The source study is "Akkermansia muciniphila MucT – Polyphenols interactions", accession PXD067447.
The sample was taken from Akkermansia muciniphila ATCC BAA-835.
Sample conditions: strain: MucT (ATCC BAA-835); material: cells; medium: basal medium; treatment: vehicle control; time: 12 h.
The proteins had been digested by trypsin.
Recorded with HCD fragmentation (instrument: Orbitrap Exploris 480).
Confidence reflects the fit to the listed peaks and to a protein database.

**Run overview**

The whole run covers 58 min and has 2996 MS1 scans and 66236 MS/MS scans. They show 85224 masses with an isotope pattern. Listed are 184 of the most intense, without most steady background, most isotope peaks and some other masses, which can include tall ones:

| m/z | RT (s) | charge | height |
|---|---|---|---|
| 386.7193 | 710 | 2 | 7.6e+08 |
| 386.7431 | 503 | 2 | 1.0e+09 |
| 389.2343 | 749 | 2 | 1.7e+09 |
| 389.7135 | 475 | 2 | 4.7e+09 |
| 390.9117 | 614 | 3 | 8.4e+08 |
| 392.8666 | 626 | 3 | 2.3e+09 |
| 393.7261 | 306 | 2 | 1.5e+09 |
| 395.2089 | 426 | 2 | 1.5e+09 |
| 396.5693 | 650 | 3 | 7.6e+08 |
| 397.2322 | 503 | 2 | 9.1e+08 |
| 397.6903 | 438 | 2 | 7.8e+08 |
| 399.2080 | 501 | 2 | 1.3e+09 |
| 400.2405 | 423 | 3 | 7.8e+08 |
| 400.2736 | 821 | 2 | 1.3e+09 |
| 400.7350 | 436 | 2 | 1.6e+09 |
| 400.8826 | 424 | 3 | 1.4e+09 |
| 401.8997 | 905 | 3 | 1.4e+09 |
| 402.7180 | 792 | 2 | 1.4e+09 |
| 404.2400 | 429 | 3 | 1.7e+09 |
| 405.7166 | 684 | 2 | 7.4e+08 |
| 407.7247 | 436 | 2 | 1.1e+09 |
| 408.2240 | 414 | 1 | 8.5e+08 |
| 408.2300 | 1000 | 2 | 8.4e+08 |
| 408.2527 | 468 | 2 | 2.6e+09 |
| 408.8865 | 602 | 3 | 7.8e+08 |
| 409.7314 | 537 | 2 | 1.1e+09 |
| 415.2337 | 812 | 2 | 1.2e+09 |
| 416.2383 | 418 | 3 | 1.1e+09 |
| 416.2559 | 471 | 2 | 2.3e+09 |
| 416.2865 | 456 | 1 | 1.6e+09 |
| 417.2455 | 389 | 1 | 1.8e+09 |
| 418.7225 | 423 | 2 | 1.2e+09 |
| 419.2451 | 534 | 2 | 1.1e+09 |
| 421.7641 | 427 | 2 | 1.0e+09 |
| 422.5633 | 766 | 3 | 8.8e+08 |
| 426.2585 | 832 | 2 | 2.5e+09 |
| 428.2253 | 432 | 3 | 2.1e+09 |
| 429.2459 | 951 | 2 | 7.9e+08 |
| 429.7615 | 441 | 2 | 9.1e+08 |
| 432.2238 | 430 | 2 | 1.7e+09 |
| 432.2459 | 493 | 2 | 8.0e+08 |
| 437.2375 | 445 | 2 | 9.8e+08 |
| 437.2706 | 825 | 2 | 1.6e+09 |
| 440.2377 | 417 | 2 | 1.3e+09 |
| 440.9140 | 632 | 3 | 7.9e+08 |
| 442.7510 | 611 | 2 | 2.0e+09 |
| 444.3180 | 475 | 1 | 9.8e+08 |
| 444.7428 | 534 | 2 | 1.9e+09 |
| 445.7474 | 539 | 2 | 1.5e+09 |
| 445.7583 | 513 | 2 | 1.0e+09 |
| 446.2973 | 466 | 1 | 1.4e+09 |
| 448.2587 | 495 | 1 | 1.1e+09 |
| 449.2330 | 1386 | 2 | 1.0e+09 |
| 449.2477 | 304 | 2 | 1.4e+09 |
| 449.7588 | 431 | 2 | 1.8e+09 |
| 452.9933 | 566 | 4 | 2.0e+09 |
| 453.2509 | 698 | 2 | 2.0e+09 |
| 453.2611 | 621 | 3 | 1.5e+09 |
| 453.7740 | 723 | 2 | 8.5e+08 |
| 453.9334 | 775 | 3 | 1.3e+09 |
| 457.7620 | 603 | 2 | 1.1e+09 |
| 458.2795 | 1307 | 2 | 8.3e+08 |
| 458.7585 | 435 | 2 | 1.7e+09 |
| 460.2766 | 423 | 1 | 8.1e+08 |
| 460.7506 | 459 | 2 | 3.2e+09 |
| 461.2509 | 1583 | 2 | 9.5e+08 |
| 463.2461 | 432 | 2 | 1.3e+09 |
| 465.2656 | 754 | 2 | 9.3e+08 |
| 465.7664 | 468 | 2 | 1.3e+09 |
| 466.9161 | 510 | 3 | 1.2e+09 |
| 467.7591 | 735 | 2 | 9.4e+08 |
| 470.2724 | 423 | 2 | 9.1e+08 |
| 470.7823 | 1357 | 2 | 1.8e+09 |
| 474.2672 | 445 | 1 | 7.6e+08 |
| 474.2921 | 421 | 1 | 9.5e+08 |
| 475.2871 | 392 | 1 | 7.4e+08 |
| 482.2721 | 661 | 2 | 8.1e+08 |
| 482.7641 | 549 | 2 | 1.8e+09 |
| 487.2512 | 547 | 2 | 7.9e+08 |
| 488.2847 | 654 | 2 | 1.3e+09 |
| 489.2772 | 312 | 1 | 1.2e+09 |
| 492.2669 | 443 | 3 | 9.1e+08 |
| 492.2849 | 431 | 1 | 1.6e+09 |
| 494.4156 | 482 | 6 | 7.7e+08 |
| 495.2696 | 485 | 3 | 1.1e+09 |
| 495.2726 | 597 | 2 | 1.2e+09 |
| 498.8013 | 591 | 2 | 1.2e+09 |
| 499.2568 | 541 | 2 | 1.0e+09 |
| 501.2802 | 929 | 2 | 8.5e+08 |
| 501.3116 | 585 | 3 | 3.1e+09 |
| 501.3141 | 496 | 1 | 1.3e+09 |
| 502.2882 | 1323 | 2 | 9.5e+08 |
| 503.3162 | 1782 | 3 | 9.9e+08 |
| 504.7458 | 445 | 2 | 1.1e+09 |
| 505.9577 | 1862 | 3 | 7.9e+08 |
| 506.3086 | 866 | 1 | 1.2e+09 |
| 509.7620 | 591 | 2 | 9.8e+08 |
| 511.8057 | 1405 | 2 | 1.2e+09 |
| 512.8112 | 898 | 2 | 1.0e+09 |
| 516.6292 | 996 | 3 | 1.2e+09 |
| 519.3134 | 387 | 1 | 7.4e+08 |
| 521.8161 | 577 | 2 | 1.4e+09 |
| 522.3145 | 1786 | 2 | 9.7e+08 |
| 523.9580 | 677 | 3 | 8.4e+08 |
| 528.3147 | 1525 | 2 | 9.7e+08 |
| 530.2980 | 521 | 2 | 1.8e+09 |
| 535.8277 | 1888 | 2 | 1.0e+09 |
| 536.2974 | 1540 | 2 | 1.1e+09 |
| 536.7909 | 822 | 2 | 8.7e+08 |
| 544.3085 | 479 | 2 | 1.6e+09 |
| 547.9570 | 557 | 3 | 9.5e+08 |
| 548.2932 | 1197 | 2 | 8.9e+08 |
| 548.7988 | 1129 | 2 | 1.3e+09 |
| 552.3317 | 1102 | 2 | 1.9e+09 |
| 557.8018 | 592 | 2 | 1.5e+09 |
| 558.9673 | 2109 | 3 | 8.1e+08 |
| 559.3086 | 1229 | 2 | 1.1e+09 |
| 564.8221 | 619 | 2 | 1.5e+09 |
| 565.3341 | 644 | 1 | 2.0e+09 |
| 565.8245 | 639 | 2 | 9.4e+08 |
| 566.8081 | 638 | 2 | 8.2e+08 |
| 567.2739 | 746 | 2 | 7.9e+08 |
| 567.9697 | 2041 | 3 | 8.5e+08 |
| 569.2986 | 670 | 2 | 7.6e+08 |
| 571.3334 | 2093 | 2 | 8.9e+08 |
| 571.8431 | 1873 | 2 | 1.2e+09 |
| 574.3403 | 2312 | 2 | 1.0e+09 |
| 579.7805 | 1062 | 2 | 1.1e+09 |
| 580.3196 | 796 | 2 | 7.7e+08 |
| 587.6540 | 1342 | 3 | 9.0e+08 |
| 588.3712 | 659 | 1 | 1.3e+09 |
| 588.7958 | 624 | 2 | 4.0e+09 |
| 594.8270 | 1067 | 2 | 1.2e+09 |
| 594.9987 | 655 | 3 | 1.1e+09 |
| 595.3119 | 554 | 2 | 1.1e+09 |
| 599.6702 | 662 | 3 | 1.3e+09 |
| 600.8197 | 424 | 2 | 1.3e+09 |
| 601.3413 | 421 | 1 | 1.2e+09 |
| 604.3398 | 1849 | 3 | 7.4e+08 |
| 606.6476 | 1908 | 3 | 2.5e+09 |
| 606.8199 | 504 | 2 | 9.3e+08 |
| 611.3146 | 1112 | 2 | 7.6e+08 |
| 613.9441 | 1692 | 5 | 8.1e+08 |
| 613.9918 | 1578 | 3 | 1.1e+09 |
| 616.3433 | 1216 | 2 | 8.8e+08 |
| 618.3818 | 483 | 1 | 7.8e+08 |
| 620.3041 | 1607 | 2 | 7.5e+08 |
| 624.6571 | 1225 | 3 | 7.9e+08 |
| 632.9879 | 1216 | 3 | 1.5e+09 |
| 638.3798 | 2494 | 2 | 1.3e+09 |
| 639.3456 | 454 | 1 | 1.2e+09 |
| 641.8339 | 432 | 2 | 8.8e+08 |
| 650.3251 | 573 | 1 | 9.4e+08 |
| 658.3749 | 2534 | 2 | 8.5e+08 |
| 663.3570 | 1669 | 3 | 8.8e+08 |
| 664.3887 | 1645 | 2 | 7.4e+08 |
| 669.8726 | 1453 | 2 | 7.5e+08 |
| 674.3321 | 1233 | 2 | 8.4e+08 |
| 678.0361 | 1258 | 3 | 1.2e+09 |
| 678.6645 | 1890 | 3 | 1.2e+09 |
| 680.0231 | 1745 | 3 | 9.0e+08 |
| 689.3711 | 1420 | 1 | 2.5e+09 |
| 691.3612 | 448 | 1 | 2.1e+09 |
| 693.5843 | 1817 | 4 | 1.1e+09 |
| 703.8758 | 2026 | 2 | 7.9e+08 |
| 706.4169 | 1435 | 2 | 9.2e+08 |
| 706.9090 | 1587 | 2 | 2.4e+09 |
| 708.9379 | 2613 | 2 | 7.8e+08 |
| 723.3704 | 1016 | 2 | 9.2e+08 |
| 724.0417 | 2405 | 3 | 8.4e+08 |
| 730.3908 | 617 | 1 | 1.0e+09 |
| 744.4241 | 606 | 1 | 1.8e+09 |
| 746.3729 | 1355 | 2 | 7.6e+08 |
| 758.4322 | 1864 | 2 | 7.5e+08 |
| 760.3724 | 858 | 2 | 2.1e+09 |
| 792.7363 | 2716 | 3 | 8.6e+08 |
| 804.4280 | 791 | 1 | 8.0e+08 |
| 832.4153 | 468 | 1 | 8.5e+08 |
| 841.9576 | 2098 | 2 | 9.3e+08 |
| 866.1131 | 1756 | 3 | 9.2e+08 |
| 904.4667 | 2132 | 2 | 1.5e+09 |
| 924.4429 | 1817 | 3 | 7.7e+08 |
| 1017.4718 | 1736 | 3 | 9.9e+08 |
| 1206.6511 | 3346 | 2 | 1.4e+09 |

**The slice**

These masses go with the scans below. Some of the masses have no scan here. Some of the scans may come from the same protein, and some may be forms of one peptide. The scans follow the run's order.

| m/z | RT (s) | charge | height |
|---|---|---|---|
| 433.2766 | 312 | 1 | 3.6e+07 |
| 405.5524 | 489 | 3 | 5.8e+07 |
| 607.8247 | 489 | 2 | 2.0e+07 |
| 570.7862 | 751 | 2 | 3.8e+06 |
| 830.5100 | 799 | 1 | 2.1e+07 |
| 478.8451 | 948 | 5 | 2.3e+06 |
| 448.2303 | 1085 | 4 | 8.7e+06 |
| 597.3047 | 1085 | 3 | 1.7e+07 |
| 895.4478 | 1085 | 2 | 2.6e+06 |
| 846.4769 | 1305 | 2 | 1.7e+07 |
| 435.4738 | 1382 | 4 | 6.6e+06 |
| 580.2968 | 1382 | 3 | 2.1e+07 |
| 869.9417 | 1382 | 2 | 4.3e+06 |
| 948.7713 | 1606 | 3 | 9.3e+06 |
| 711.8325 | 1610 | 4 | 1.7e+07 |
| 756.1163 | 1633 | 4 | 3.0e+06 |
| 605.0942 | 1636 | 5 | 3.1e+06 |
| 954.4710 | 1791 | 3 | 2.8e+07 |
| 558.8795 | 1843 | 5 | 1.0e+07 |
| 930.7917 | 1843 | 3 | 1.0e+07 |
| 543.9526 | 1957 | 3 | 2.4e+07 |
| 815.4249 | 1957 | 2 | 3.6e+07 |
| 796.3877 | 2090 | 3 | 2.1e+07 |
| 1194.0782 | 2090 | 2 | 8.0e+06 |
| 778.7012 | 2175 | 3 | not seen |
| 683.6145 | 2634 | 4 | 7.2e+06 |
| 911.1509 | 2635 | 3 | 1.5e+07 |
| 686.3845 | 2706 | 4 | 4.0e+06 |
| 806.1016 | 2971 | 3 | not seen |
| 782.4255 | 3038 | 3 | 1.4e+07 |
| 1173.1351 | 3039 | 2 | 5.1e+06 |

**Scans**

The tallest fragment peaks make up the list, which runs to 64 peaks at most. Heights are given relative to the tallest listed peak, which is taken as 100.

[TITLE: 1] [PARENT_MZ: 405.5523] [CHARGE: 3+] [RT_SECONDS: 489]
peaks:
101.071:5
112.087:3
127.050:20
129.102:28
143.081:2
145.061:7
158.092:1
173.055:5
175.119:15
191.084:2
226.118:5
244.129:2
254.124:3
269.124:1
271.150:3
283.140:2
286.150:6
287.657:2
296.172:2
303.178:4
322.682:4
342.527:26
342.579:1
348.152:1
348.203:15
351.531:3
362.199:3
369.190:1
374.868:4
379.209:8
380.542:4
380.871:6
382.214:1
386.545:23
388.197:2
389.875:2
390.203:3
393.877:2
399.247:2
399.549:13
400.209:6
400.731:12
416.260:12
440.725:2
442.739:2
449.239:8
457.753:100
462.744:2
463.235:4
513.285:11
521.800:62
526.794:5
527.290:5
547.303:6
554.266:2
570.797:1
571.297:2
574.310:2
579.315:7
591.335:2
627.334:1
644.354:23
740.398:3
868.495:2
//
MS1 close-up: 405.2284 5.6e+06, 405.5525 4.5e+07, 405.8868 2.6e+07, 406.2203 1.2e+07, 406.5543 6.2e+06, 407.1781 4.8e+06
Peak identities: 457.753 = y7++, 521.800 = y8++, 386.545 = y9+++, 644.354 = y5, 348.203 = y8+++, 175.119 = y1, 399.549 = prec-H2O+++, 416.260 = y3, 400.731 = y6++, 513.285 = y8-NH3++, 449.239 = y7-NH3++, 145.061 = a2, 579.315 = y9++, 286.150 = b5++, 547.303 = y4, 173.055 = b2, 101.071 = Q immonium, 303.178 = y2, 322.682 = y5++, 271.150 = internal NR, 112.087 = R-NH3 immonium, 283.140 = b3-H2O, 571.297 = b5, 399.247 = internal KNR, 554.266 = b5-NH3, 244.129 = internal DK, 158.092 = y1-NH3, 627.334 = y5-NH3, 570.797 = y9-NH3++
Putative peptide: GDKNRPMLQR (secure)
Source protein: Threonine--tRNA ligase (thrS, B2UMJ4)

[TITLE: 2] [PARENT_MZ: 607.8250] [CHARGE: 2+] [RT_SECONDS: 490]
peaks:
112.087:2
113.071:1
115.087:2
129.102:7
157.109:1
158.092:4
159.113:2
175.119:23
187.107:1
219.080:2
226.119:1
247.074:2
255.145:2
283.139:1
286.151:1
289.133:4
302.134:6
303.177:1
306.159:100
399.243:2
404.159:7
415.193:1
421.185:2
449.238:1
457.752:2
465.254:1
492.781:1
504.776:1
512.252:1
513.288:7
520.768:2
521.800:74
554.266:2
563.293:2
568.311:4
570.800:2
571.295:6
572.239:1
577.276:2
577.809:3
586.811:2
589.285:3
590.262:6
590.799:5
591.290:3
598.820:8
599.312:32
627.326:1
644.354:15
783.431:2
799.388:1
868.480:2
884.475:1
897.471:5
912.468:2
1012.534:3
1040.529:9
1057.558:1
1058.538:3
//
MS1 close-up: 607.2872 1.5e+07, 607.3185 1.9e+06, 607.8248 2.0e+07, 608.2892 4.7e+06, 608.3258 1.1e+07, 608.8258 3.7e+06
Same neutral mass as scan 1, at another charge and at about the same time. The peaks in common include that scan's b5, b5++, y1, y2, y5, y7++ and y8++.
Peak identities: 521.800 = y8++, 599.312 = prec-NH3++, 175.119 = y1, 644.354 = y5, 1040.529 = b9, 598.820 = prec-H2O++, 513.288 = y8-NH3++, 571.295 = b5, 897.471 = y7-NH3, 158.092 = y1-NH3, 1012.534 = a9, 783.431 = y6-NH3, 912.468 = b8, 570.800 = y9-NH3++, 112.087 = R-NH3 immonium, 554.266 = b5-NH3, 457.752 = y7++, 399.243 = internal KNR, 520.768 = b9++, 799.388 = b7, 286.151 = b5++, 884.475 = a8, 415.193 = b4, 449.238 = y7-NH3++, 157.109 = y1-H2O, 627.326 = y5-NH3, 303.177 = y2, 512.252 = b9-NH3++, 283.139 = b3-H2O
Putative peptide: GDKNRPMLQR (secure)
Source protein: Threonine--tRNA ligase (thrS, B2UMJ4)

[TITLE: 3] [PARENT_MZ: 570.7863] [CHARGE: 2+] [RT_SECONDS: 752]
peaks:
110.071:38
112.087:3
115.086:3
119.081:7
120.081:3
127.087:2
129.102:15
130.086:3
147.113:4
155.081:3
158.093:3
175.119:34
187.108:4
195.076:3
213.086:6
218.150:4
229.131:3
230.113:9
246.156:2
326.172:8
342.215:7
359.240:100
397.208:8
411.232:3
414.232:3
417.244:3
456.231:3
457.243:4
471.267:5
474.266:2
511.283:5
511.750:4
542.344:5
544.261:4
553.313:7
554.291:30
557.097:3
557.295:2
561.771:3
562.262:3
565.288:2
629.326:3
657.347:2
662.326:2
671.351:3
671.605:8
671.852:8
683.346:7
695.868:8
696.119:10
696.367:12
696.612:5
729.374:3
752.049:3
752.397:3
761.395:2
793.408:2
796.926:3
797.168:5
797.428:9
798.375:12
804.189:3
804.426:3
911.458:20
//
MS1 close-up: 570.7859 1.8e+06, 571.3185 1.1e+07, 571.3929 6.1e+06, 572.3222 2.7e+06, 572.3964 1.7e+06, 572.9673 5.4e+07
Peak identities: 110.071 = H immonium, 175.119 = y1, 911.458 = y7, 798.375 = y6, 230.113 = b2, 326.172 = b3-NH3, 683.346 = y5, 213.086 = b2-NH3, 511.750 = y8-NH3++, 456.231 = y7++, 112.087 = R-NH3 immonium, 158.093 = y1-NH3, 417.244 = y3
Putative peptide: TQLDEHLER (secure)
Source protein: Threonine--tRNA ligase (thrS, B2UMJ4)

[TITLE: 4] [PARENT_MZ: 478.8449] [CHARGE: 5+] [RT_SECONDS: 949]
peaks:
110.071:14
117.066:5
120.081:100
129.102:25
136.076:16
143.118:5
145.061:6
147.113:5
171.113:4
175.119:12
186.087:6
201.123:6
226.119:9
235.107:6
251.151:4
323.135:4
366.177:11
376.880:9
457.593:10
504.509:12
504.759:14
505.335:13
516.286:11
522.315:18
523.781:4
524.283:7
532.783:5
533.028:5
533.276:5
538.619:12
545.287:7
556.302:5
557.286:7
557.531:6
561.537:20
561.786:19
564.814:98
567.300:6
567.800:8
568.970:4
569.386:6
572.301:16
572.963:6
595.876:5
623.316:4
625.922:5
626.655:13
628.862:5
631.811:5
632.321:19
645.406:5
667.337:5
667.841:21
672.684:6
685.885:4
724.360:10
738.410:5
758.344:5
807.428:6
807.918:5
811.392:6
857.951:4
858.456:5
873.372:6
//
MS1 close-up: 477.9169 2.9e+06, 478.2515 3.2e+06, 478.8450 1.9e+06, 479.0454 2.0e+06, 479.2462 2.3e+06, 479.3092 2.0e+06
Peak identities: 120.081 = F immonium, 564.814 = y9++, 572.301 = y15+++, 136.076 = Y immonium, 110.071 = H immonium, 626.655 = y16+++, 175.119 = y1, 538.619 = y14+++, 516.286 = y8++, 366.177 = internal DLH, 457.593 = y11+++, 376.880 = y9+++, 807.428 = y14++, 235.107 = a2, 738.410 = y6, 628.862 = y10++, 858.456 = y15++ iso1, 556.302 = y9-NH3++, 251.151 = internal LH, 685.885 = y11++, 857.951 = y15++
Putative peptide: FDLHYTGADNKPHRPVMVHR (probable)
Source protein: Threonine--tRNA ligase (thrS, B2UMJ4)

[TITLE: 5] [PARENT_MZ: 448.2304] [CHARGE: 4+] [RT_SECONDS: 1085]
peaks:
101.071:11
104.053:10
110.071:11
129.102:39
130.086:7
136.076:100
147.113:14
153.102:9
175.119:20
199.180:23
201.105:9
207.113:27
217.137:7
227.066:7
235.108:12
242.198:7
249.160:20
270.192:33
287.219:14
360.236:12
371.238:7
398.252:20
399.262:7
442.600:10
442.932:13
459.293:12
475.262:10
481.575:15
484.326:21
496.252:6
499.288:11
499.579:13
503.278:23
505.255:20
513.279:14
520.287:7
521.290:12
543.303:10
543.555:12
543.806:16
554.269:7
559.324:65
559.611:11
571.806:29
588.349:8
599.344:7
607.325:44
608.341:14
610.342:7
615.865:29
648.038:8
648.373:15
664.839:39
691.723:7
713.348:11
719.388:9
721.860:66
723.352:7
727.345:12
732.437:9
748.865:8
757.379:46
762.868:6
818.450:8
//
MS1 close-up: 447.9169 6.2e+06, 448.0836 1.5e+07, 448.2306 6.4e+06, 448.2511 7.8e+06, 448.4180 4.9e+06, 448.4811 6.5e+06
Peak identities: 136.076 = Y immonium, 721.860 = y12++, 757.379 = y13++, 607.325 = y10++, 664.839 = y11++, 571.806 = y9++, 207.113 = internal YA-CO, 503.278 = y8++, 484.326 = y4, 505.255 = y13+++, 175.119 = y1, 249.160 = a2, 481.575 = y12+++, 235.108 = internal YA, 559.611 = y14+++, 713.348 = y12-NH3++, 110.071 = H immonium, 748.865 = y13-NH3++, 371.238 = y3
Putative peptide: IYANDAHSYRDLPVR (secure)
Source protein: Threonine--tRNA ligase (thrS, B2UMJ4)

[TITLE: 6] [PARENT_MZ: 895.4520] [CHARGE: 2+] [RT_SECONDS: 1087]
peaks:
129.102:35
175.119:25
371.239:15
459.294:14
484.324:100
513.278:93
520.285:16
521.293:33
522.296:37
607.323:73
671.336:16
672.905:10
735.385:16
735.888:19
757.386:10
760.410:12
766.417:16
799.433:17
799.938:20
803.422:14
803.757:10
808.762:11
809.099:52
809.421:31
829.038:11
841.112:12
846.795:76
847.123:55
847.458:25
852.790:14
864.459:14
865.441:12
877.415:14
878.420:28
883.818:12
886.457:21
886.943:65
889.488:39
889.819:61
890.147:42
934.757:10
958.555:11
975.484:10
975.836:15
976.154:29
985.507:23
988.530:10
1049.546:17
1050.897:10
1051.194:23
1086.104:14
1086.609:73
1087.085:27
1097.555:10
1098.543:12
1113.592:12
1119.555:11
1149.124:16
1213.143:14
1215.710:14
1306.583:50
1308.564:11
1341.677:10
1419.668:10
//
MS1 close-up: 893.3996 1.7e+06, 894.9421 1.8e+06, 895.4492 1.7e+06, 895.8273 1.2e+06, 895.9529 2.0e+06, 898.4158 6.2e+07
Same neutral mass as scan 5, at another charge and at about the same time. The peaks in common include that scan's y1, y3, y4, y10++ and y13++.
Peak identities: 484.324 = y4, 607.323 = y10++, 886.943 = prec-NH3++, 1306.583 = b11, 175.119 = y1, 886.457 = prec-H2O++, 371.239 = y3, 1419.668 = b12, 988.530 = y8-NH3, 757.386 = y13++
Putative peptide: IYANDAHSYRDLPVR (probable)
Source protein: Threonine--tRNA ligase (thrS, B2UMJ4)

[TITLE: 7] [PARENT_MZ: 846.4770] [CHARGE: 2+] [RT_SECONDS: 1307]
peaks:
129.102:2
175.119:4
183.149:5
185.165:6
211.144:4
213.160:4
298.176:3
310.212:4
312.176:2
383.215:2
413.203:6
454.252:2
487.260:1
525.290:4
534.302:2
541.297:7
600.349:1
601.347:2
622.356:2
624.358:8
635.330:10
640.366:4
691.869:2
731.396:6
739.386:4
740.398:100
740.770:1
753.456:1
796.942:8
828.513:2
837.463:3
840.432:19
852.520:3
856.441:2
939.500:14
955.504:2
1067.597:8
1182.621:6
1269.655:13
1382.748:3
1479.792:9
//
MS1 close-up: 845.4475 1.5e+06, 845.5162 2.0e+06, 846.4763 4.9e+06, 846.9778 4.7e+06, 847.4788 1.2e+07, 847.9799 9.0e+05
Peak identities: 740.398 = y14++, 840.432 = y8, 939.500 = y9, 1269.655 = y12, 635.330 = y12++, 1479.792 = y14, 796.942 = y15++, 1067.597 = y10, 624.358 = y6, 541.297 = internal PISDK, 185.165 = a2, 413.203 = internal PISD, 731.396 = y14-H2O++, 1182.621 = y11, 183.149 = internal LP-CO, 640.366 = internal PISDKV, 525.290 = y5, 213.160 = b2, 739.386 = y7, 211.144 = internal LP, 310.212 = b3, 175.119 = y1, 852.520 = b8, 298.176 = internal PIS, 1382.748 = y13, 837.463 = prec-H2O++, 454.252 = y4, 691.869 = y13++, 534.302 = y10++, 383.215 = y3, 312.176 = y2, 753.456 = b7
Putative peptide: VLPISDKVTDVAAAHR (secure)
Source protein: Threonine--tRNA ligase (thrS, B2UMJ4)

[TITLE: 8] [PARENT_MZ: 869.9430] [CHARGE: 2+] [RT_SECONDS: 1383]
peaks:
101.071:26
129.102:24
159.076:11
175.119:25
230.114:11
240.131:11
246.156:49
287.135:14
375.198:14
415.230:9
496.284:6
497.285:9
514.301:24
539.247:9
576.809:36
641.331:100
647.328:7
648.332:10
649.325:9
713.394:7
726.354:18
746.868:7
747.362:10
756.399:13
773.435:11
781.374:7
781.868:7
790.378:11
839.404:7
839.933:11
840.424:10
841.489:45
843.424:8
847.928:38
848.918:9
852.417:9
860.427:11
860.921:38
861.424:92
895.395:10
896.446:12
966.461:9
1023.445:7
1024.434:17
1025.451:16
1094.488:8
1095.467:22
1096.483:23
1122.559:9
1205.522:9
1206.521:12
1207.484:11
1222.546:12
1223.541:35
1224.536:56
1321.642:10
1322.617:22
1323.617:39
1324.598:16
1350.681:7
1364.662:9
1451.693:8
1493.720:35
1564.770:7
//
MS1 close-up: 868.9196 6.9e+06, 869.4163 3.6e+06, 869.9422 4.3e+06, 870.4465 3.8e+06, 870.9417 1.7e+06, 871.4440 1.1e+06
Peak identities: 641.331 = y10++, 861.424 = prec-NH3++, 246.156 = y2, 576.809 = y9++, 1493.720 = b12, 101.071 = Q immonium, 175.119 = y1, 375.198 = y3, 756.399 = y6-NH3, 773.435 = y6, 230.114 = b2, 747.362 = b12++, 966.461 = b8, 1122.559 = b9, 1564.770 = b13, 746.868 = y12-NH3++
Putative peptide: TQLDEHLERLEEAR (secure)
Source protein: Threonine--tRNA ligase (thrS, B2UMJ4)

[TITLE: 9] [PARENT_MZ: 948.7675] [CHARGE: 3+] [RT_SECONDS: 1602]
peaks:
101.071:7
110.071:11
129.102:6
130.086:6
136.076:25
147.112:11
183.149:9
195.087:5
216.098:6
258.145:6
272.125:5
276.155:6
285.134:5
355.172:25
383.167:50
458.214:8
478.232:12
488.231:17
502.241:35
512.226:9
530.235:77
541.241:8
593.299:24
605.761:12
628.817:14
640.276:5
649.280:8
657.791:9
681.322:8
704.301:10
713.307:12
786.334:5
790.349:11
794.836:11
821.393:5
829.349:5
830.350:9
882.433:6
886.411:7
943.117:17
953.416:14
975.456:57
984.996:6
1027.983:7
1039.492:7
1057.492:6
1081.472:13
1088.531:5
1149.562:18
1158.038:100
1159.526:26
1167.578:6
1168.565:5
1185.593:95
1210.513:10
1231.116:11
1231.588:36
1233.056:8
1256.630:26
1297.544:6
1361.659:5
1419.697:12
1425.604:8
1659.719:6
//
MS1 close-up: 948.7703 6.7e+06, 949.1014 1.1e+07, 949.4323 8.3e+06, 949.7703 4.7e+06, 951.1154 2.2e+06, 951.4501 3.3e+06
Peak identities: 1158.038 = y19++, 1185.593 = y10, 530.235 = b5, 975.456 = y8, 383.167 = b4, 502.241 = a5, 1256.630 = y11, 355.172 = a4, 136.076 = Y immonium, 593.299 = y10++, 488.231 = y8++, 953.416 = b8, 628.817 = y11++, 1081.472 = b9, 605.761 = b10++, 1419.697 = y12, 713.307 = b12++, 478.232 = y4, 110.071 = H immonium, 794.836 = b13++, 790.349 = b7, 147.112 = y1, 704.301 = b12-H2O++, 1210.513 = b10, 830.350 = b14++, 512.226 = b5-H2O, 649.280 = b11++, 541.241 = b9++, 1425.604 = b12, 1027.983 = y17++, 101.071 = Q immonium, 258.145 = y2-H2O, 130.086 = y1-NH3, 276.155 = y2, 129.102 = y1-H2O, 1167.578 = y10-H2O, 216.098 = internal SQ, 1297.544 = b11, 1659.719 = b14, 640.276 = b11-H2O++, 285.134 = internal HF, 195.087 = internal GH, 1168.565 = y10-NH3, 1088.531 = y9, 786.334 = b13-NH3++
Putative peptide: TSGHFPYYQESQYAPIPERDAMEK (secure)
Source protein: Threonine--tRNA ligase (thrS, B2UMJ4)

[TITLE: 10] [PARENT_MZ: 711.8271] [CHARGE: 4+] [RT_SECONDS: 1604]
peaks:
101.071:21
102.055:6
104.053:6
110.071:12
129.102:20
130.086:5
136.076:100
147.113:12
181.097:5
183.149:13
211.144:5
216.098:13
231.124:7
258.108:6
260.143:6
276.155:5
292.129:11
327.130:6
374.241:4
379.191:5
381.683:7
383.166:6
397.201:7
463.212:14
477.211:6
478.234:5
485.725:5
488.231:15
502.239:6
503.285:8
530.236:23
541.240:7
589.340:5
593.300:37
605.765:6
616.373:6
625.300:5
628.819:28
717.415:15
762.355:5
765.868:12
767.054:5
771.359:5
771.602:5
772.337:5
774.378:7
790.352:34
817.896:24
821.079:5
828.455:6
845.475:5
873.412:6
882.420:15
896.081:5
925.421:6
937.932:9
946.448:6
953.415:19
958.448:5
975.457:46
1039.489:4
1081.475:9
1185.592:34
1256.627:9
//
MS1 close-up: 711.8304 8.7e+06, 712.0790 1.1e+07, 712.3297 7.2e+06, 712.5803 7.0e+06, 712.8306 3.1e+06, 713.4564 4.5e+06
The same neutral mass as scan 9, in a different charge state and at about the same time. Shared peaks include scan 9's y2, y4, y8, y8++, y10, y10++, y11 and y11++.
Peak identities: 136.076 = Y immonium, 975.457 = y8, 593.300 = y10++, 1185.592 = y10, 790.352 = b7, 628.819 = y11++, 817.896 = y14++, 530.236 = b5, 101.071 = Q immonium, 129.102 = y1-H2O, 953.415 = b8, 882.420 = y15++, 488.231 = y8++, 216.098 = internal SQ, 183.149 = internal PI-CO, 765.868 = y13-NH3++, 110.071 = H immonium, 147.113 = y1, 292.129 = internal YQ, 937.932 = y16-NH3++, 1081.475 = b9, 1256.627 = y11, 774.378 = y13++, 541.240 = b9++, 605.765 = b10++, 925.421 = a8, 383.166 = b4, 477.211 = b8++, 258.108 = internal QE, 946.448 = y16++, 104.053 = M immonium, 873.412 = y15-H2O++, 102.055 = E immonium, 502.239 = a5, 762.355 = a7, 478.234 = y4, 130.086 = y1-NH3, 772.337 = b7-H2O, 276.155 = y2, 211.144 = internal PI
Putative peptide: TSGHFPYYQESQYAPIPERDAMEK (secure)
Source protein: Threonine--tRNA ligase (thrS, B2UMJ4)

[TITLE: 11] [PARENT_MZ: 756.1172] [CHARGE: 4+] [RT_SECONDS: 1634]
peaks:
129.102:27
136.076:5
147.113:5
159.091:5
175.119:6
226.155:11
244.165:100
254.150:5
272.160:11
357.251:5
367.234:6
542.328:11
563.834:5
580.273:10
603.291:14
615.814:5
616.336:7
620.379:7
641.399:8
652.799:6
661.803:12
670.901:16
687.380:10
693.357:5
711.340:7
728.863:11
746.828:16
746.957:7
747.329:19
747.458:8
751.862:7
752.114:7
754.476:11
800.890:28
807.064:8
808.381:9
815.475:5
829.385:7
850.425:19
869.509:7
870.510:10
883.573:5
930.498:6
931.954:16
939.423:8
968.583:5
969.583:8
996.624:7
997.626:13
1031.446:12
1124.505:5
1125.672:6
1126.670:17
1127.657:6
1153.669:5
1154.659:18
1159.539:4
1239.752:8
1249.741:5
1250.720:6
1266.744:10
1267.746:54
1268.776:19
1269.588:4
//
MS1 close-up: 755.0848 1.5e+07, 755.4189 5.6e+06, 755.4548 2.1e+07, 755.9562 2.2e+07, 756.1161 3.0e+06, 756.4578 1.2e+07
Peak identities: 800.890 = y14++, 850.425 = y15++, 931.954 = y16++, 603.291 = b5, 1031.446 = b9, 661.803 = b11++, 728.863 = y12++, 580.273 = b10++, 687.380 = y6, 711.340 = b12++, 751.862 = prec-NH3++++, 616.336 = y5, 829.385 = b7, 752.114 = prec-NH3++++ iso1, 652.799 = b11-H2O++, 930.498 = y8, 175.119 = y1, 159.091 = W immonium, 136.076 = Y immonium, 615.814 = y10++, 815.475 = y7, 1159.539 = b10
Putative peptide: LSMRDPESDKYVGSPENWDKAEQALR (secure)
Source protein: Threonine--tRNA ligase (thrS, B2UMJ4)
Likely also present: GLTIENKIVGGAIPK (2+), giving 147.113 = y1, 244.165 = y2, 272.160 = b3, 357.251 = y3, 542.328 = y6, 641.399 = y7, 754.476 = y8, 869.509 = b8, 968.583 = b9, 996.624 = y10, 1266.744 = b13

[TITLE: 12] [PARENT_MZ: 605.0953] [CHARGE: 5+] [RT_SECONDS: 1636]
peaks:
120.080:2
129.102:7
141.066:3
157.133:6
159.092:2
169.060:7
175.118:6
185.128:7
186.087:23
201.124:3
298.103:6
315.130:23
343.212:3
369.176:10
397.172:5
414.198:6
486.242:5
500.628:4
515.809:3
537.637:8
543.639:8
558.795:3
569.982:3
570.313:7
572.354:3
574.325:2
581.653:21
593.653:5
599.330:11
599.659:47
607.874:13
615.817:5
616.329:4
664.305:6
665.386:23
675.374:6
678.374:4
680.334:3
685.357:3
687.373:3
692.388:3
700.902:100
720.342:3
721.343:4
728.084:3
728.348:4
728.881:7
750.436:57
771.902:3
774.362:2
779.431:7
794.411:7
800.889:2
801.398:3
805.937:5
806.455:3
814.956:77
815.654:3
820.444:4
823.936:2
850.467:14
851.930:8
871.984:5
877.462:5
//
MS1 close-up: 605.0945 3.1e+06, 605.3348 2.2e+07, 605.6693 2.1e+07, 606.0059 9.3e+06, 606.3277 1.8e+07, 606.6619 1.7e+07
The same neutral mass as scan 11, at another charge and at about the same time. Shared peaks include scan 11's y1, y5, y6, y10++ and y14++.
Peak identities: 175.118 = y1, 486.242 = y12+++, 615.817 = y10++, 616.329 = y5, 687.373 = y6, 720.342 = y12-NH3++, 201.124 = b2, 680.334 = y11++, 558.795 = y9++, 159.092 = W immonium, 774.362 = b14-H2O++, 800.889 = y14++
Putative peptide: LSMRDPESDKYVGSPENWDKAEQALR (probable)
Source protein: Threonine--tRNA ligase (thrS, B2UMJ4)
Likely also present: ANEVADAIRKATEAAKR (3+), giving 186.087 = b2, 315.130 = b3, 414.198 = b4, 574.325 = y5, 675.374 = y6

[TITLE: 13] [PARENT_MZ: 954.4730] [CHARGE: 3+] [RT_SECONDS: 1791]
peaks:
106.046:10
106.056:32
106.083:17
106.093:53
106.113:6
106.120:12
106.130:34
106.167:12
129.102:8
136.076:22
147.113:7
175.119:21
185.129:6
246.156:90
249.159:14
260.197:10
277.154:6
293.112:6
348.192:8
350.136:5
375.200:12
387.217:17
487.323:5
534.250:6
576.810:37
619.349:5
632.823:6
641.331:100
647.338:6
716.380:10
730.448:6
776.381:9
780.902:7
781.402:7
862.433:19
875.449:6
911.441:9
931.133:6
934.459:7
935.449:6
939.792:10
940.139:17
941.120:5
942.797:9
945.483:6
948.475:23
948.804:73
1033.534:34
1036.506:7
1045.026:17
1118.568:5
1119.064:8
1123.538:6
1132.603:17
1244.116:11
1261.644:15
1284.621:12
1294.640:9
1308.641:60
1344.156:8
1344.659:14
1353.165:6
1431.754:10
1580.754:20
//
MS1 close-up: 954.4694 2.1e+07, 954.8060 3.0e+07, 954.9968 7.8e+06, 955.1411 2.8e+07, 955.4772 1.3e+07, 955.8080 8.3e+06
Peak identities: 641.331 = y10++, 246.156 = y2, 948.804 = prec-NH3+++, 1308.641 = b21++, 576.810 = y9++, 948.475 = prec-H2O+++, 136.076 = Y immonium, 175.119 = y1, 1580.754 = b13, 387.217 = y6++, 1045.026 = y17-NH3++, 1344.659 = b22++ iso1, 249.159 = a2, 1284.621 = y21-NH3++, 375.200 = y3, 1244.116 = b20++, 1119.064 = y18-NH3++ iso1, 1344.156 = b22++, 1123.538 = b9, 632.823 = y10-NH3++, 277.154 = b2, 1118.568 = y18-NH3++
Putative peptide: IYGTC(+71.04)FPNRTQLDEHLERLEEAR (outside chance)
Source protein: Threonine--tRNA ligase (thrS, B2UMJ4), if the peptide is right

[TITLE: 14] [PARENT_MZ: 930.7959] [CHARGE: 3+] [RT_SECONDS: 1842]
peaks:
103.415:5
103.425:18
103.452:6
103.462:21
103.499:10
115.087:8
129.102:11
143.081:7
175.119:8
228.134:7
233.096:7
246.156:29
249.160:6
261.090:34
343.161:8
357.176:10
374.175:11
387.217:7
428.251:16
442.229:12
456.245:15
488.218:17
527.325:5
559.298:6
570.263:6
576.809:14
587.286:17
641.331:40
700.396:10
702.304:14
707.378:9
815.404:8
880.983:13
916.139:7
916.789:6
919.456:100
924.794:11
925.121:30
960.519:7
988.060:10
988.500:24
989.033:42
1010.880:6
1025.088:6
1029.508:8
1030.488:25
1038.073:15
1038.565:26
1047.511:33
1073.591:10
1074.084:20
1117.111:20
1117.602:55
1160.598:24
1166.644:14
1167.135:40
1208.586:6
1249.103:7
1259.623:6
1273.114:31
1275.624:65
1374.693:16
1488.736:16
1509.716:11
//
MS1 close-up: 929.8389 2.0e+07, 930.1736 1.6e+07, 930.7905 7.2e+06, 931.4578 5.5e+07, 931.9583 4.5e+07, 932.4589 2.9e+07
Relative to scan 8, the neutral mass is about 1051.49 Da heavier. Shared peaks include that scan's y1, y2, y9++ and y10++. Moved by the same mass, divided by the ion's charge: scan 8's b12++ to 1273.114 (b21++ here).
Peak identities: 641.331 = y10++, 1273.114 = b21++, 925.121 = prec-NH3+++, 246.156 = y2, 576.809 = y9++, 1509.716 = b13, 924.794 = prec-H2O+++, 175.119 = y1, 387.217 = y6++, 1249.103 = y21-NH3++, 249.160 = a2, 1208.586 = b20++
Putative peptide: IYGTCFPNRTQLDEHLERLEEAR (probable)
Source protein: Threonine--tRNA ligase (thrS, B2UMJ4)
Likely also present: VGEGIVSAVGSAPSYKDVLEKPEVISR (3+), giving 343.161 = b4, 456.245 = b5, 700.396 = y6, 1374.693 = b15

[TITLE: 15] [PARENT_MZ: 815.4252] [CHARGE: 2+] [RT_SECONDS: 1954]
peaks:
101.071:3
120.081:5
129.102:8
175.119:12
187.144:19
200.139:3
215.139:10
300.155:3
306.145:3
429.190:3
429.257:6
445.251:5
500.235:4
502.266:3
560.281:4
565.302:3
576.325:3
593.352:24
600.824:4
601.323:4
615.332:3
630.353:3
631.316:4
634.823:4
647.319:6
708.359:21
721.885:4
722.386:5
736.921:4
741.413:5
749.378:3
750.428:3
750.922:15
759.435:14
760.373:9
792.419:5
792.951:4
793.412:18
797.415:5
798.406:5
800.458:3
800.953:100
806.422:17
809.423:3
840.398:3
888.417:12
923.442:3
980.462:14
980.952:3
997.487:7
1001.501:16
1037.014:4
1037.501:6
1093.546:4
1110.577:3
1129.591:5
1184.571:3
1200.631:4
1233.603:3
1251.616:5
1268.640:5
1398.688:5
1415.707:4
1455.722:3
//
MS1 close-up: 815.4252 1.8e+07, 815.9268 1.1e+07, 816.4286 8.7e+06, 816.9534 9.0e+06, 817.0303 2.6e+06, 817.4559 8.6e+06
Peak identities: 593.352 = y4, 708.359 = y12++, 187.144 = a2, 806.422 = prec-H2O++, 980.462 = y8-NH3, 175.119 = y1, 215.139 = b2, 997.487 = y8, 1037.501 = b10, 120.081 = F immonium, 1251.616 = y11-NH3, 1398.688 = y12-NH3, 1268.640 = y11, 1093.546 = y9-NH3, 1415.707 = y12, 634.823 = y11++, 502.266 = b5-H2O, 1110.577 = y9, 809.423 = y6, 923.442 = y7-NH3, 1455.722 = b13, 306.145 = internal FGT, 576.325 = y4-NH3
Putative peptide: TIFGTLGMTDYRVR (secure)
Source protein: Threonine--tRNA ligase (thrS, B2UMJ4)

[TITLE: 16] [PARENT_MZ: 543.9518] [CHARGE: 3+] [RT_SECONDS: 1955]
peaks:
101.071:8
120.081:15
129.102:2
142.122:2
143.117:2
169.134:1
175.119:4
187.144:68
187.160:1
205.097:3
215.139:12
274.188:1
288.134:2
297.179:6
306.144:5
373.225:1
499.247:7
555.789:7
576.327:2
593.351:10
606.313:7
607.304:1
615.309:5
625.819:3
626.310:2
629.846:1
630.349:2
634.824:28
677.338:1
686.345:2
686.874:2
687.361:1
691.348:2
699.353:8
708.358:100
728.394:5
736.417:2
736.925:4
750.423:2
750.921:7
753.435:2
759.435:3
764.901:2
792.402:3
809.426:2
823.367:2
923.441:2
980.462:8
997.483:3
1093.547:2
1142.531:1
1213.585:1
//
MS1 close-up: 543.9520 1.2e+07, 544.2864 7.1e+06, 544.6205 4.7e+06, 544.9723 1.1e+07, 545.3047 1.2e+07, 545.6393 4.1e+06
The same neutral mass as scan 15, at another charge and at about the same time. Shared peaks include scan 15's b2, y1, y4, y6, y8, y11++ and y12++.
Peak identities: 708.358 = y12++, 187.144 = a2, 634.824 = y11++, 120.081 = F immonium, 215.139 = b2, 593.351 = y4, 980.462 = y8-NH3, 699.353 = y12-H2O++, 499.247 = y8++, 606.313 = y10++, 555.789 = y9++, 297.179 = y4++, 306.144 = internal FGT, 175.119 = y1, 997.483 = y8, 792.402 = y6-NH3, 625.819 = y11-H2O++, 205.097 = internal FG, 288.134 = internal FGT-H2O, 576.327 = y4-NH3, 923.441 = y7-NH3, 691.348 = y5-NH3, 764.901 = y13++, 809.426 = y6, 1093.547 = y9-NH3, 626.310 = y11-NH3++, 274.188 = y2
Putative peptide: TIFGTLGMTDYRVR (secure)
Source protein: Threonine--tRNA ligase (thrS, B2UMJ4)

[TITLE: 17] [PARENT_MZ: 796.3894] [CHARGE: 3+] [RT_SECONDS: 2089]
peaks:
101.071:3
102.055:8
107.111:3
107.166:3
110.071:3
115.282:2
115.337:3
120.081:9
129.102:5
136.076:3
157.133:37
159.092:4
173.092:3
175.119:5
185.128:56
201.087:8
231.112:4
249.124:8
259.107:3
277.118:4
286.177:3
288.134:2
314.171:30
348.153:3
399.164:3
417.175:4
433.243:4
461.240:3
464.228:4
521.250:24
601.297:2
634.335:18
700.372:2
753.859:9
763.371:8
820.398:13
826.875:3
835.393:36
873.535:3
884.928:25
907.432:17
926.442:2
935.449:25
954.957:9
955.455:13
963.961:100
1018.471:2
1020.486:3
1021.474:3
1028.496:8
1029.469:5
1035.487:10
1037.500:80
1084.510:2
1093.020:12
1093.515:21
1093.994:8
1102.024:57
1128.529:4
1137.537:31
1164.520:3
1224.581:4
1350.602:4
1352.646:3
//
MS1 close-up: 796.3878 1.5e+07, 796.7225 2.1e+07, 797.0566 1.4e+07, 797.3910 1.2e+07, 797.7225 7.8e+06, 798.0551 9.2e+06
Peak identities: 963.961 = y17++, 1037.500 = y18++, 1102.024 = y19++, 185.128 = b2, 157.133 = a2, 835.393 = y14++, 1137.537 = y20++, 314.171 = b3, 884.928 = y15++, 935.449 = y16++, 521.250 = y5, 634.335 = y6, 907.432 = y9, 955.455 = y17-NH3++, 820.398 = y8, 1035.487 = y10, 753.859 = y13++, 954.957 = y17-H2O++, 120.081 = F immonium, 102.055 = E immonium, 1028.496 = y18-H2O++, 249.124 = internal EF-CO, 201.087 = internal AE, 763.371 = y7, 175.119 = y1, 1350.602 = y12, 433.243 = a4, 277.118 = internal EF, 464.228 = y4, 159.092 = W immonium, 1128.529 = y20-H2O++, 136.076 = Y immonium, 348.153 = internal AEF, 286.177 = a3, 461.240 = b4, 173.092 = internal AE-CO, 826.875 = y14-NH3++, 259.107 = internal EF-H2O, 101.071 = Q immonium, 601.297 = b6-H2O, 926.442 = y16-H2O++, 1018.471 = y10-NH3, 700.372 = b7-H2O
Putative peptide: LAEFGTVYRWEQSGELGGMTR (secure)
Source protein: Threonine--tRNA ligase (thrS, B2UMJ4)

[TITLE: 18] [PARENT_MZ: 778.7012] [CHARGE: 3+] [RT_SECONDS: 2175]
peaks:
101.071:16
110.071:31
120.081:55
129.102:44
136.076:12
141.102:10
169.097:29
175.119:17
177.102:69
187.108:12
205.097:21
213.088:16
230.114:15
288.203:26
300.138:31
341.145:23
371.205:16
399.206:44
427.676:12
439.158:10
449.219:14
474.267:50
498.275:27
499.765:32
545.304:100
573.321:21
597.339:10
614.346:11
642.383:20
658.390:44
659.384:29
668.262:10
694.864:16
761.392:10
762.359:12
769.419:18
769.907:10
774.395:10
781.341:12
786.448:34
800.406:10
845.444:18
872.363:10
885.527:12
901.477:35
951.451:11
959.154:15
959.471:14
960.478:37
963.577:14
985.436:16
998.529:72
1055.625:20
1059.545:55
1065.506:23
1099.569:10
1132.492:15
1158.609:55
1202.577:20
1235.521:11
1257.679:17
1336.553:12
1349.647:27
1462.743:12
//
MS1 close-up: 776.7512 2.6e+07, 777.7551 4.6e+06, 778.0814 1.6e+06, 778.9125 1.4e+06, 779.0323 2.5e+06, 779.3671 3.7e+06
Peak identities: 545.304 = y5, 998.529 = y9, 177.102 = a2, 120.081 = F immonium, 474.267 = y4, 658.390 = y6, 901.477 = y8, 786.448 = y7, 499.765 = y9++, 110.071 = H immonium, 1349.647 = y12, 288.203 = y2, 1065.506 = y19++, 341.145 = internal PDQ, 205.097 = b2, 1202.577 = y11, 769.419 = y7-NH3, 175.119 = y1, 101.071 = Q immonium, 213.088 = internal PD, 985.436 = b9, 230.114 = internal TQ, 1132.492 = b10, 1336.553 = b12, 1462.743 = y13, 427.676 = b8-H2O++, 1235.521 = b11, 1099.569 = y10, 439.158 = internal DDAH, 872.363 = b8, 800.406 = y14++
Putative peptide: GFTQDDAHIFCTPDQLAGEIR (secure)
Source protein: Threonine--tRNA ligase (thrS, B2UMJ4)

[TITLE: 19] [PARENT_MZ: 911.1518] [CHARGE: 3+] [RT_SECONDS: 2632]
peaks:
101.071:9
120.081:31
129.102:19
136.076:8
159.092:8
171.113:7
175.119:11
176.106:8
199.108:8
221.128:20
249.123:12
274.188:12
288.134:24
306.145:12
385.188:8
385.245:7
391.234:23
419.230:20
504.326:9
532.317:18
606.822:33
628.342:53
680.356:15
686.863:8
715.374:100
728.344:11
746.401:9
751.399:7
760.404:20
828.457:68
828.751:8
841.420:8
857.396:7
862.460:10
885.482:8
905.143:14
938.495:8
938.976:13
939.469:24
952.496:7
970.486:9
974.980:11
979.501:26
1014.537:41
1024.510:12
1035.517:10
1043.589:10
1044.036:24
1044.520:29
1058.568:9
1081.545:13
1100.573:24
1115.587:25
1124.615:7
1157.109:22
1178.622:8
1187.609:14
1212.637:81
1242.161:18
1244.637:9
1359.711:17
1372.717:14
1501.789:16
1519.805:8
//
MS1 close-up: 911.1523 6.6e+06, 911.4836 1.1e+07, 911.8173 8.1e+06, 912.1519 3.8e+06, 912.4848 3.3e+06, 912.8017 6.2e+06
Peak identities: 715.374 = y6, 1212.637 = y10, 828.457 = y7, 628.342 = y5, 1014.537 = y8, 606.822 = y10++, 120.081 = F immonium, 979.501 = y16++, 1115.587 = y9, 1100.573 = y18++, 288.134 = b3-H2O, 391.234 = a4, 1157.109 = y19++, 419.230 = b4, 760.404 = b13++, 221.128 = a2, 1242.161 = y21++, 532.317 = b5, 1359.711 = y11, 1501.789 = b13-H2O, 680.356 = y11++, 1187.609 = b10, 1372.717 = b12, 905.143 = prec-H2O+++, 274.188 = y2, 249.123 = b2, 306.145 = b3, 175.119 = y1, 1035.517 = y17-NH3++, 970.486 = y16-H2O++, 1244.637 = b11, 1058.568 = b9, 101.071 = Q immonium, 159.092 = W immonium, 1519.805 = b13, 686.863 = b12++, 199.108 = internal PT, 385.188 = internal PTW, 171.113 = internal GL, 751.399 = b13-H2O++, 952.496 = b16++, 385.245 = internal TGLL
Putative peptide: FTGLLIEHFEGKFPTWLSPEQVR (secure)
Source protein: Threonine--tRNA ligase (thrS, B2UMJ4)

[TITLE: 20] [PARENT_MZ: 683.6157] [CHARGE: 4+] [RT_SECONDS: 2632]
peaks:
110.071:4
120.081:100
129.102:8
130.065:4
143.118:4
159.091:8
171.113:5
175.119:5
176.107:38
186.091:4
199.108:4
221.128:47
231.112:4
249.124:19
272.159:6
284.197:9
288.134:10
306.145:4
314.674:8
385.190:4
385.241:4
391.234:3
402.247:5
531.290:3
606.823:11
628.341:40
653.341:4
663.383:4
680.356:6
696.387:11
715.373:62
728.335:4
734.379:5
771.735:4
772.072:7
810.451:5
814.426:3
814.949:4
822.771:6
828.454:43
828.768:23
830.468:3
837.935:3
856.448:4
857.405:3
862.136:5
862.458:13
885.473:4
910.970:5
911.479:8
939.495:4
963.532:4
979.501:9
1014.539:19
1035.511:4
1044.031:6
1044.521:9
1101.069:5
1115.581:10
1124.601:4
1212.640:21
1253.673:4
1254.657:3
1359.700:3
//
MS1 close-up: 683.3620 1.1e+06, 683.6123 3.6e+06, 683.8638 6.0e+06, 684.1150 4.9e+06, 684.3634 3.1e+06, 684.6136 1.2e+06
Same neutral mass as scan 19, at another charge and at about the same time. Recurring here: that scan's y7, y8, y9, y10, y10++, y11, y11++ and y16++.
Peak identities: 120.081 = F immonium, 715.373 = y6, 221.128 = a2, 828.454 = y7, 628.341 = y5, 1212.640 = y10, 249.124 = b2, 1014.539 = y8, 606.823 = y10++, 288.134 = b3-H2O, 1115.581 = y9, 979.501 = y16++, 284.197 = internal GLL, 314.674 = y5++, 159.091 = W immonium, 911.479 = y15++ iso1, 772.072 = y19+++ iso1, 1044.031 = y17++, 272.159 = internal TGL, 680.356 = y11++, 810.451 = y7-H2O, 171.113 = internal GL, 734.379 = b19+++, 1101.069 = b19++, 402.247 = y3, 910.970 = y15++, 175.119 = y1, 862.136 = y22+++, 231.112 = b2-H2O, 143.118 = internal GL-CO, 199.108 = internal PT, 385.190 = internal PTW, 653.341 = y16+++, 771.735 = y19+++, 306.145 = b3, 110.071 = H immonium, 1035.511 = y17-NH3++, 1359.700 = y11, 531.290 = y4
Putative peptide: FTGLLIEHFEGKFPTWLSPEQVR (secure)
Source protein: Threonine--tRNA ligase (thrS, B2UMJ4)

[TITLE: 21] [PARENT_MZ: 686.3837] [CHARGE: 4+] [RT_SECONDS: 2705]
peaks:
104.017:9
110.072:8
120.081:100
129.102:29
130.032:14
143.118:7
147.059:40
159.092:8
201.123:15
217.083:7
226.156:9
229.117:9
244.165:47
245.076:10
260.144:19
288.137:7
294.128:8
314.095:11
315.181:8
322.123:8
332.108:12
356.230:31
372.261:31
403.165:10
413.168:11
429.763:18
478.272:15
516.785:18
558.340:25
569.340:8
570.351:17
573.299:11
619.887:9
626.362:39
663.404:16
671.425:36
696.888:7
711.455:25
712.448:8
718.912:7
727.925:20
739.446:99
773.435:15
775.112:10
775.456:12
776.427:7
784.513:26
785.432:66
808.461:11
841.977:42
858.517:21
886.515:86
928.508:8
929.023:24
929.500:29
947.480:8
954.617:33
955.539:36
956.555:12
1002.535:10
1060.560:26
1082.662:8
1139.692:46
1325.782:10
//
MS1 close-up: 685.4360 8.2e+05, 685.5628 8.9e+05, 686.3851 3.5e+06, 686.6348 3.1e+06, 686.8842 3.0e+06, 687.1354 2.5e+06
Peak identities: 120.081 = F immonium, 739.446 = b7, 886.515 = b8, 785.432 = y14++, 244.165 = y2, 1139.692 = y10, 841.977 = y15++, 626.362 = b6, 671.425 = y5, 954.617 = y8, 372.261 = y3, 129.102 = y1-H2O, 784.513 = y6, 1060.560 = b9, 711.455 = a7, 558.340 = y4, 858.517 = a8, 727.925 = y13++, 260.144 = internal C(+71.04)I-CO, 570.351 = y10++, 663.404 = y12++, 201.123 = internal ID-CO, 332.108 = internal DES, 245.076 = internal DE, 403.165 = internal C(+71.04)ID, 1002.535 = y17++, 619.887 = y11++, 229.117 = internal ID, 226.156 = y2-H2O, 569.340 = b5, 315.181 = internal WK, 322.123 = internal FC(+71.04), 294.128 = internal FC(+71.04)-CO, 159.092 = W immonium, 288.137 = internal C(+71.04)I, 143.118 = a2, 718.912 = y13-H2O++, 776.427 = y14-H2O++, 217.083 = internal ES
Putative peptide: LGRELGLFC(+71.04)IDESVGQGLILWKPK (probable)
Source protein: Threonine--tRNA ligase (thrS, B2UMJ4)

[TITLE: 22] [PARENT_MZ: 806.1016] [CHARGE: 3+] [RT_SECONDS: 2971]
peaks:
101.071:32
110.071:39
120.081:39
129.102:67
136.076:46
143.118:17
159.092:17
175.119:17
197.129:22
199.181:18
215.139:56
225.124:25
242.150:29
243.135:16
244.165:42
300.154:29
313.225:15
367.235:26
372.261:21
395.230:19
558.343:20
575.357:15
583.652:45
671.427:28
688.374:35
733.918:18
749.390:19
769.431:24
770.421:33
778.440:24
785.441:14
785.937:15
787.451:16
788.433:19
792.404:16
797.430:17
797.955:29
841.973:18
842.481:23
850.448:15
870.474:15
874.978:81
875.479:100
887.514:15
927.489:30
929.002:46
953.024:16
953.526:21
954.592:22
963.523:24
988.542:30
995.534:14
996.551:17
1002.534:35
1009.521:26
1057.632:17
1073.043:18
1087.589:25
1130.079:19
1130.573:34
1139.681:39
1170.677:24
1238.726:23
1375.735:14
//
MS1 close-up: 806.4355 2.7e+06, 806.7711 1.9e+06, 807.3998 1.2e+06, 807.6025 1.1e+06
Compared with scan 21, this peptide measures about 326.22 Da lighter. The peaks in common include scan 21's y2, y3, y4, y5, y10, y14++, y15++ and y17++.
Peak identities: 129.102 = y1-H2O, 215.139 = a2, 929.002 = y16++, 244.165 = y2, 120.081 = F immonium, 1139.681 = y10, 1002.534 = y17++, 101.071 = Q immonium, 300.154 = b3, 671.427 = y5, 1087.589 = y19++, 225.124 = b2-H2O, 842.481 = y15++ iso1, 372.261 = y3, 558.343 = y4, 395.230 = b4-H2O, 841.973 = y15++, 159.092 = W immonium, 243.135 = b2, 785.937 = y14++ iso1, 785.441 = y14++
Putative peptide: ELGLFC(+71.04)IDESVGQGLILWKPK (probable)
Source protein: Threonine--tRNA ligase (thrS, B2UMJ4)

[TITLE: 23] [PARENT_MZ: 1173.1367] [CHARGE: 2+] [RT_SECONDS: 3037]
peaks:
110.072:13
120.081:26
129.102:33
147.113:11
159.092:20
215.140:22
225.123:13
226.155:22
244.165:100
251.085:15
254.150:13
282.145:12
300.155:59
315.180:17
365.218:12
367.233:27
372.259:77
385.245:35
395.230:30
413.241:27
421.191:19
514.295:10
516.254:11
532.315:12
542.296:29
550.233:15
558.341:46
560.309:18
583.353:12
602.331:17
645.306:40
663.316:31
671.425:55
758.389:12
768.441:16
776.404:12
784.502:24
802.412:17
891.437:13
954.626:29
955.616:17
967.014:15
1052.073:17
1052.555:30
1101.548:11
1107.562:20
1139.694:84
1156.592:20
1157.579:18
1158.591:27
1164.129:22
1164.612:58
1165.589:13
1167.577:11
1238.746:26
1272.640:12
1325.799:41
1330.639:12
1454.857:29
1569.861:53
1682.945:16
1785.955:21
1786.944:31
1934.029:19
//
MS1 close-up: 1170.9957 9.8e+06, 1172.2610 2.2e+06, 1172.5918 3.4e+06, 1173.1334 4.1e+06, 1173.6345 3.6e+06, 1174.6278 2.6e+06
Against scan 22, this peptide measures about 71.02 Da lighter. Recurring here: that scan's b3, y2, y3, y4, y5 and y10. Moved by the same mass, divided by the ion's charge: scan 22's y17++ to 967.014, y19++ to 1052.073.
Peak identities: 244.165 = y2, 1139.694 = y10, 372.259 = y3, 300.155 = b3, 1164.612 = prec-NH3++, 671.425 = y5, 1569.861 = y14, 558.341 = y4, 1325.799 = y12, 645.306 = b6-H2O, 385.245 = a4, 129.102 = y1-H2O, 663.316 = b6, 1786.944 = y16 iso1, 395.230 = b4-H2O, 542.296 = b5-H2O, 1454.857 = y13, 954.626 = y8, 413.241 = b4, 120.081 = F immonium, 1238.746 = y11, 784.502 = y6, 1164.129 = prec-H2O++, 215.140 = a2, 226.155 = y2-H2O, 1785.955 = y16, 159.092 = W immonium, 421.191 = internal GLFC, 560.309 = b5, 1052.073 = y19++, 315.180 = internal WK, 1682.945 = y15, 251.085 = internal FC, 967.014 = y17++, 891.437 = b8, 225.123 = b2-H2O, 282.145 = b3-H2O, 776.404 = b7, 532.315 = a5, 758.389 = b7-H2O, 147.113 = y1
Putative peptide: ELGLFCIDESVGQGLILWKPK (secure)
Source protein: Threonine--tRNA ligase (thrS, B2UMJ4)

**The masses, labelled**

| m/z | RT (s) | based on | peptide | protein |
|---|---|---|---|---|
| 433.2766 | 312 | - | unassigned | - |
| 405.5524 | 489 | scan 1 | GDKNRPMLQR | thrS |
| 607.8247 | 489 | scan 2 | GDKNRPMLQR | thrS |
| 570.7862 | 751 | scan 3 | TQLDEHLER | thrS |
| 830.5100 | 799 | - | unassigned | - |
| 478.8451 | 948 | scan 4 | FDLHYTGADNKPHRPVMVHR | thrS |
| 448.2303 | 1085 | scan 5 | IYANDAHSYRDLPVR | thrS |
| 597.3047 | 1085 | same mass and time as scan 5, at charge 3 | IYANDAHSYRDLPVR | thrS |
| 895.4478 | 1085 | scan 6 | IYANDAHSYRDLPVR | thrS |
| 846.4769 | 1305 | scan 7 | VLPISDKVTDVAAAHR | thrS |
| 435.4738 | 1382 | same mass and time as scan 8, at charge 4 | TQLDEHLERLEEAR | thrS |
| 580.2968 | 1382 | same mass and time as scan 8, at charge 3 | TQLDEHLERLEEAR | thrS |
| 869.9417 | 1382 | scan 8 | TQLDEHLERLEEAR | thrS |
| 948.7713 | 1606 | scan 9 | TSGHFPYYQESQYAPIPERDAMEK | thrS |
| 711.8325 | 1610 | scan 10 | TSGHFPYYQESQYAPIPERDAMEK | thrS |
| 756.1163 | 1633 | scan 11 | LSMRDPESDKYVGSPENWDKAEQALR | thrS |
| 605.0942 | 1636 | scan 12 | LSMRDPESDKYVGSPENWDKAEQALR | thrS |
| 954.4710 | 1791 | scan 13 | IYGTC(+71.04)FPNRTQLDEHLERLEEAR (only a guess) | thrS, if the peptide is right |
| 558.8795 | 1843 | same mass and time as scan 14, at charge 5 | IYGTCFPNRTQLDEHLERLEEAR | thrS |
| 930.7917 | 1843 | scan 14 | IYGTCFPNRTQLDEHLERLEEAR | thrS |
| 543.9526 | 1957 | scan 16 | TIFGTLGMTDYRVR | thrS |
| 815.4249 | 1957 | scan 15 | TIFGTLGMTDYRVR | thrS |
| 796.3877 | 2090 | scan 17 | LAEFGTVYRWEQSGELGGMTR | thrS |
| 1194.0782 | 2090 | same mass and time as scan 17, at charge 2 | LAEFGTVYRWEQSGELGGMTR | thrS |
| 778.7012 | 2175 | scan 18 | GFTQDDAHIFCTPDQLAGEIR | thrS |
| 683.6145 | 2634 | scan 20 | FTGLLIEHFEGKFPTWLSPEQVR | thrS |
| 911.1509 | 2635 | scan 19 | FTGLLIEHFEGKFPTWLSPEQVR | thrS |
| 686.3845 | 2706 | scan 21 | LGRELGLFC(+71.04)IDESVGQGLILWKPK | thrS |
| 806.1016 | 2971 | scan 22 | ELGLFC(+71.04)IDESVGQGLILWKPK | thrS |
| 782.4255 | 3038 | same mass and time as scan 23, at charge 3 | ELGLFCIDESVGQGLILWKPK | thrS |
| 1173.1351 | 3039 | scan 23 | ELGLFCIDESVGQGLILWKPK | thrS |

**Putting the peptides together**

- Scans 1, 2, 3, 4, 5, 6, 7, 8, 9, 10, 11, 12, 14, 15, 16, 17, 18, 19, 20, 21, 22 and 23: 15 peptides of Threonine--tRNA ligase (thrS, B2UMJ4). These scans cover residues 168-200, 207-230, 267-290, 326-361, 364-384, 392-431, 482-501 and 510-548 of its 630 residues. Scan 13 may belong here too.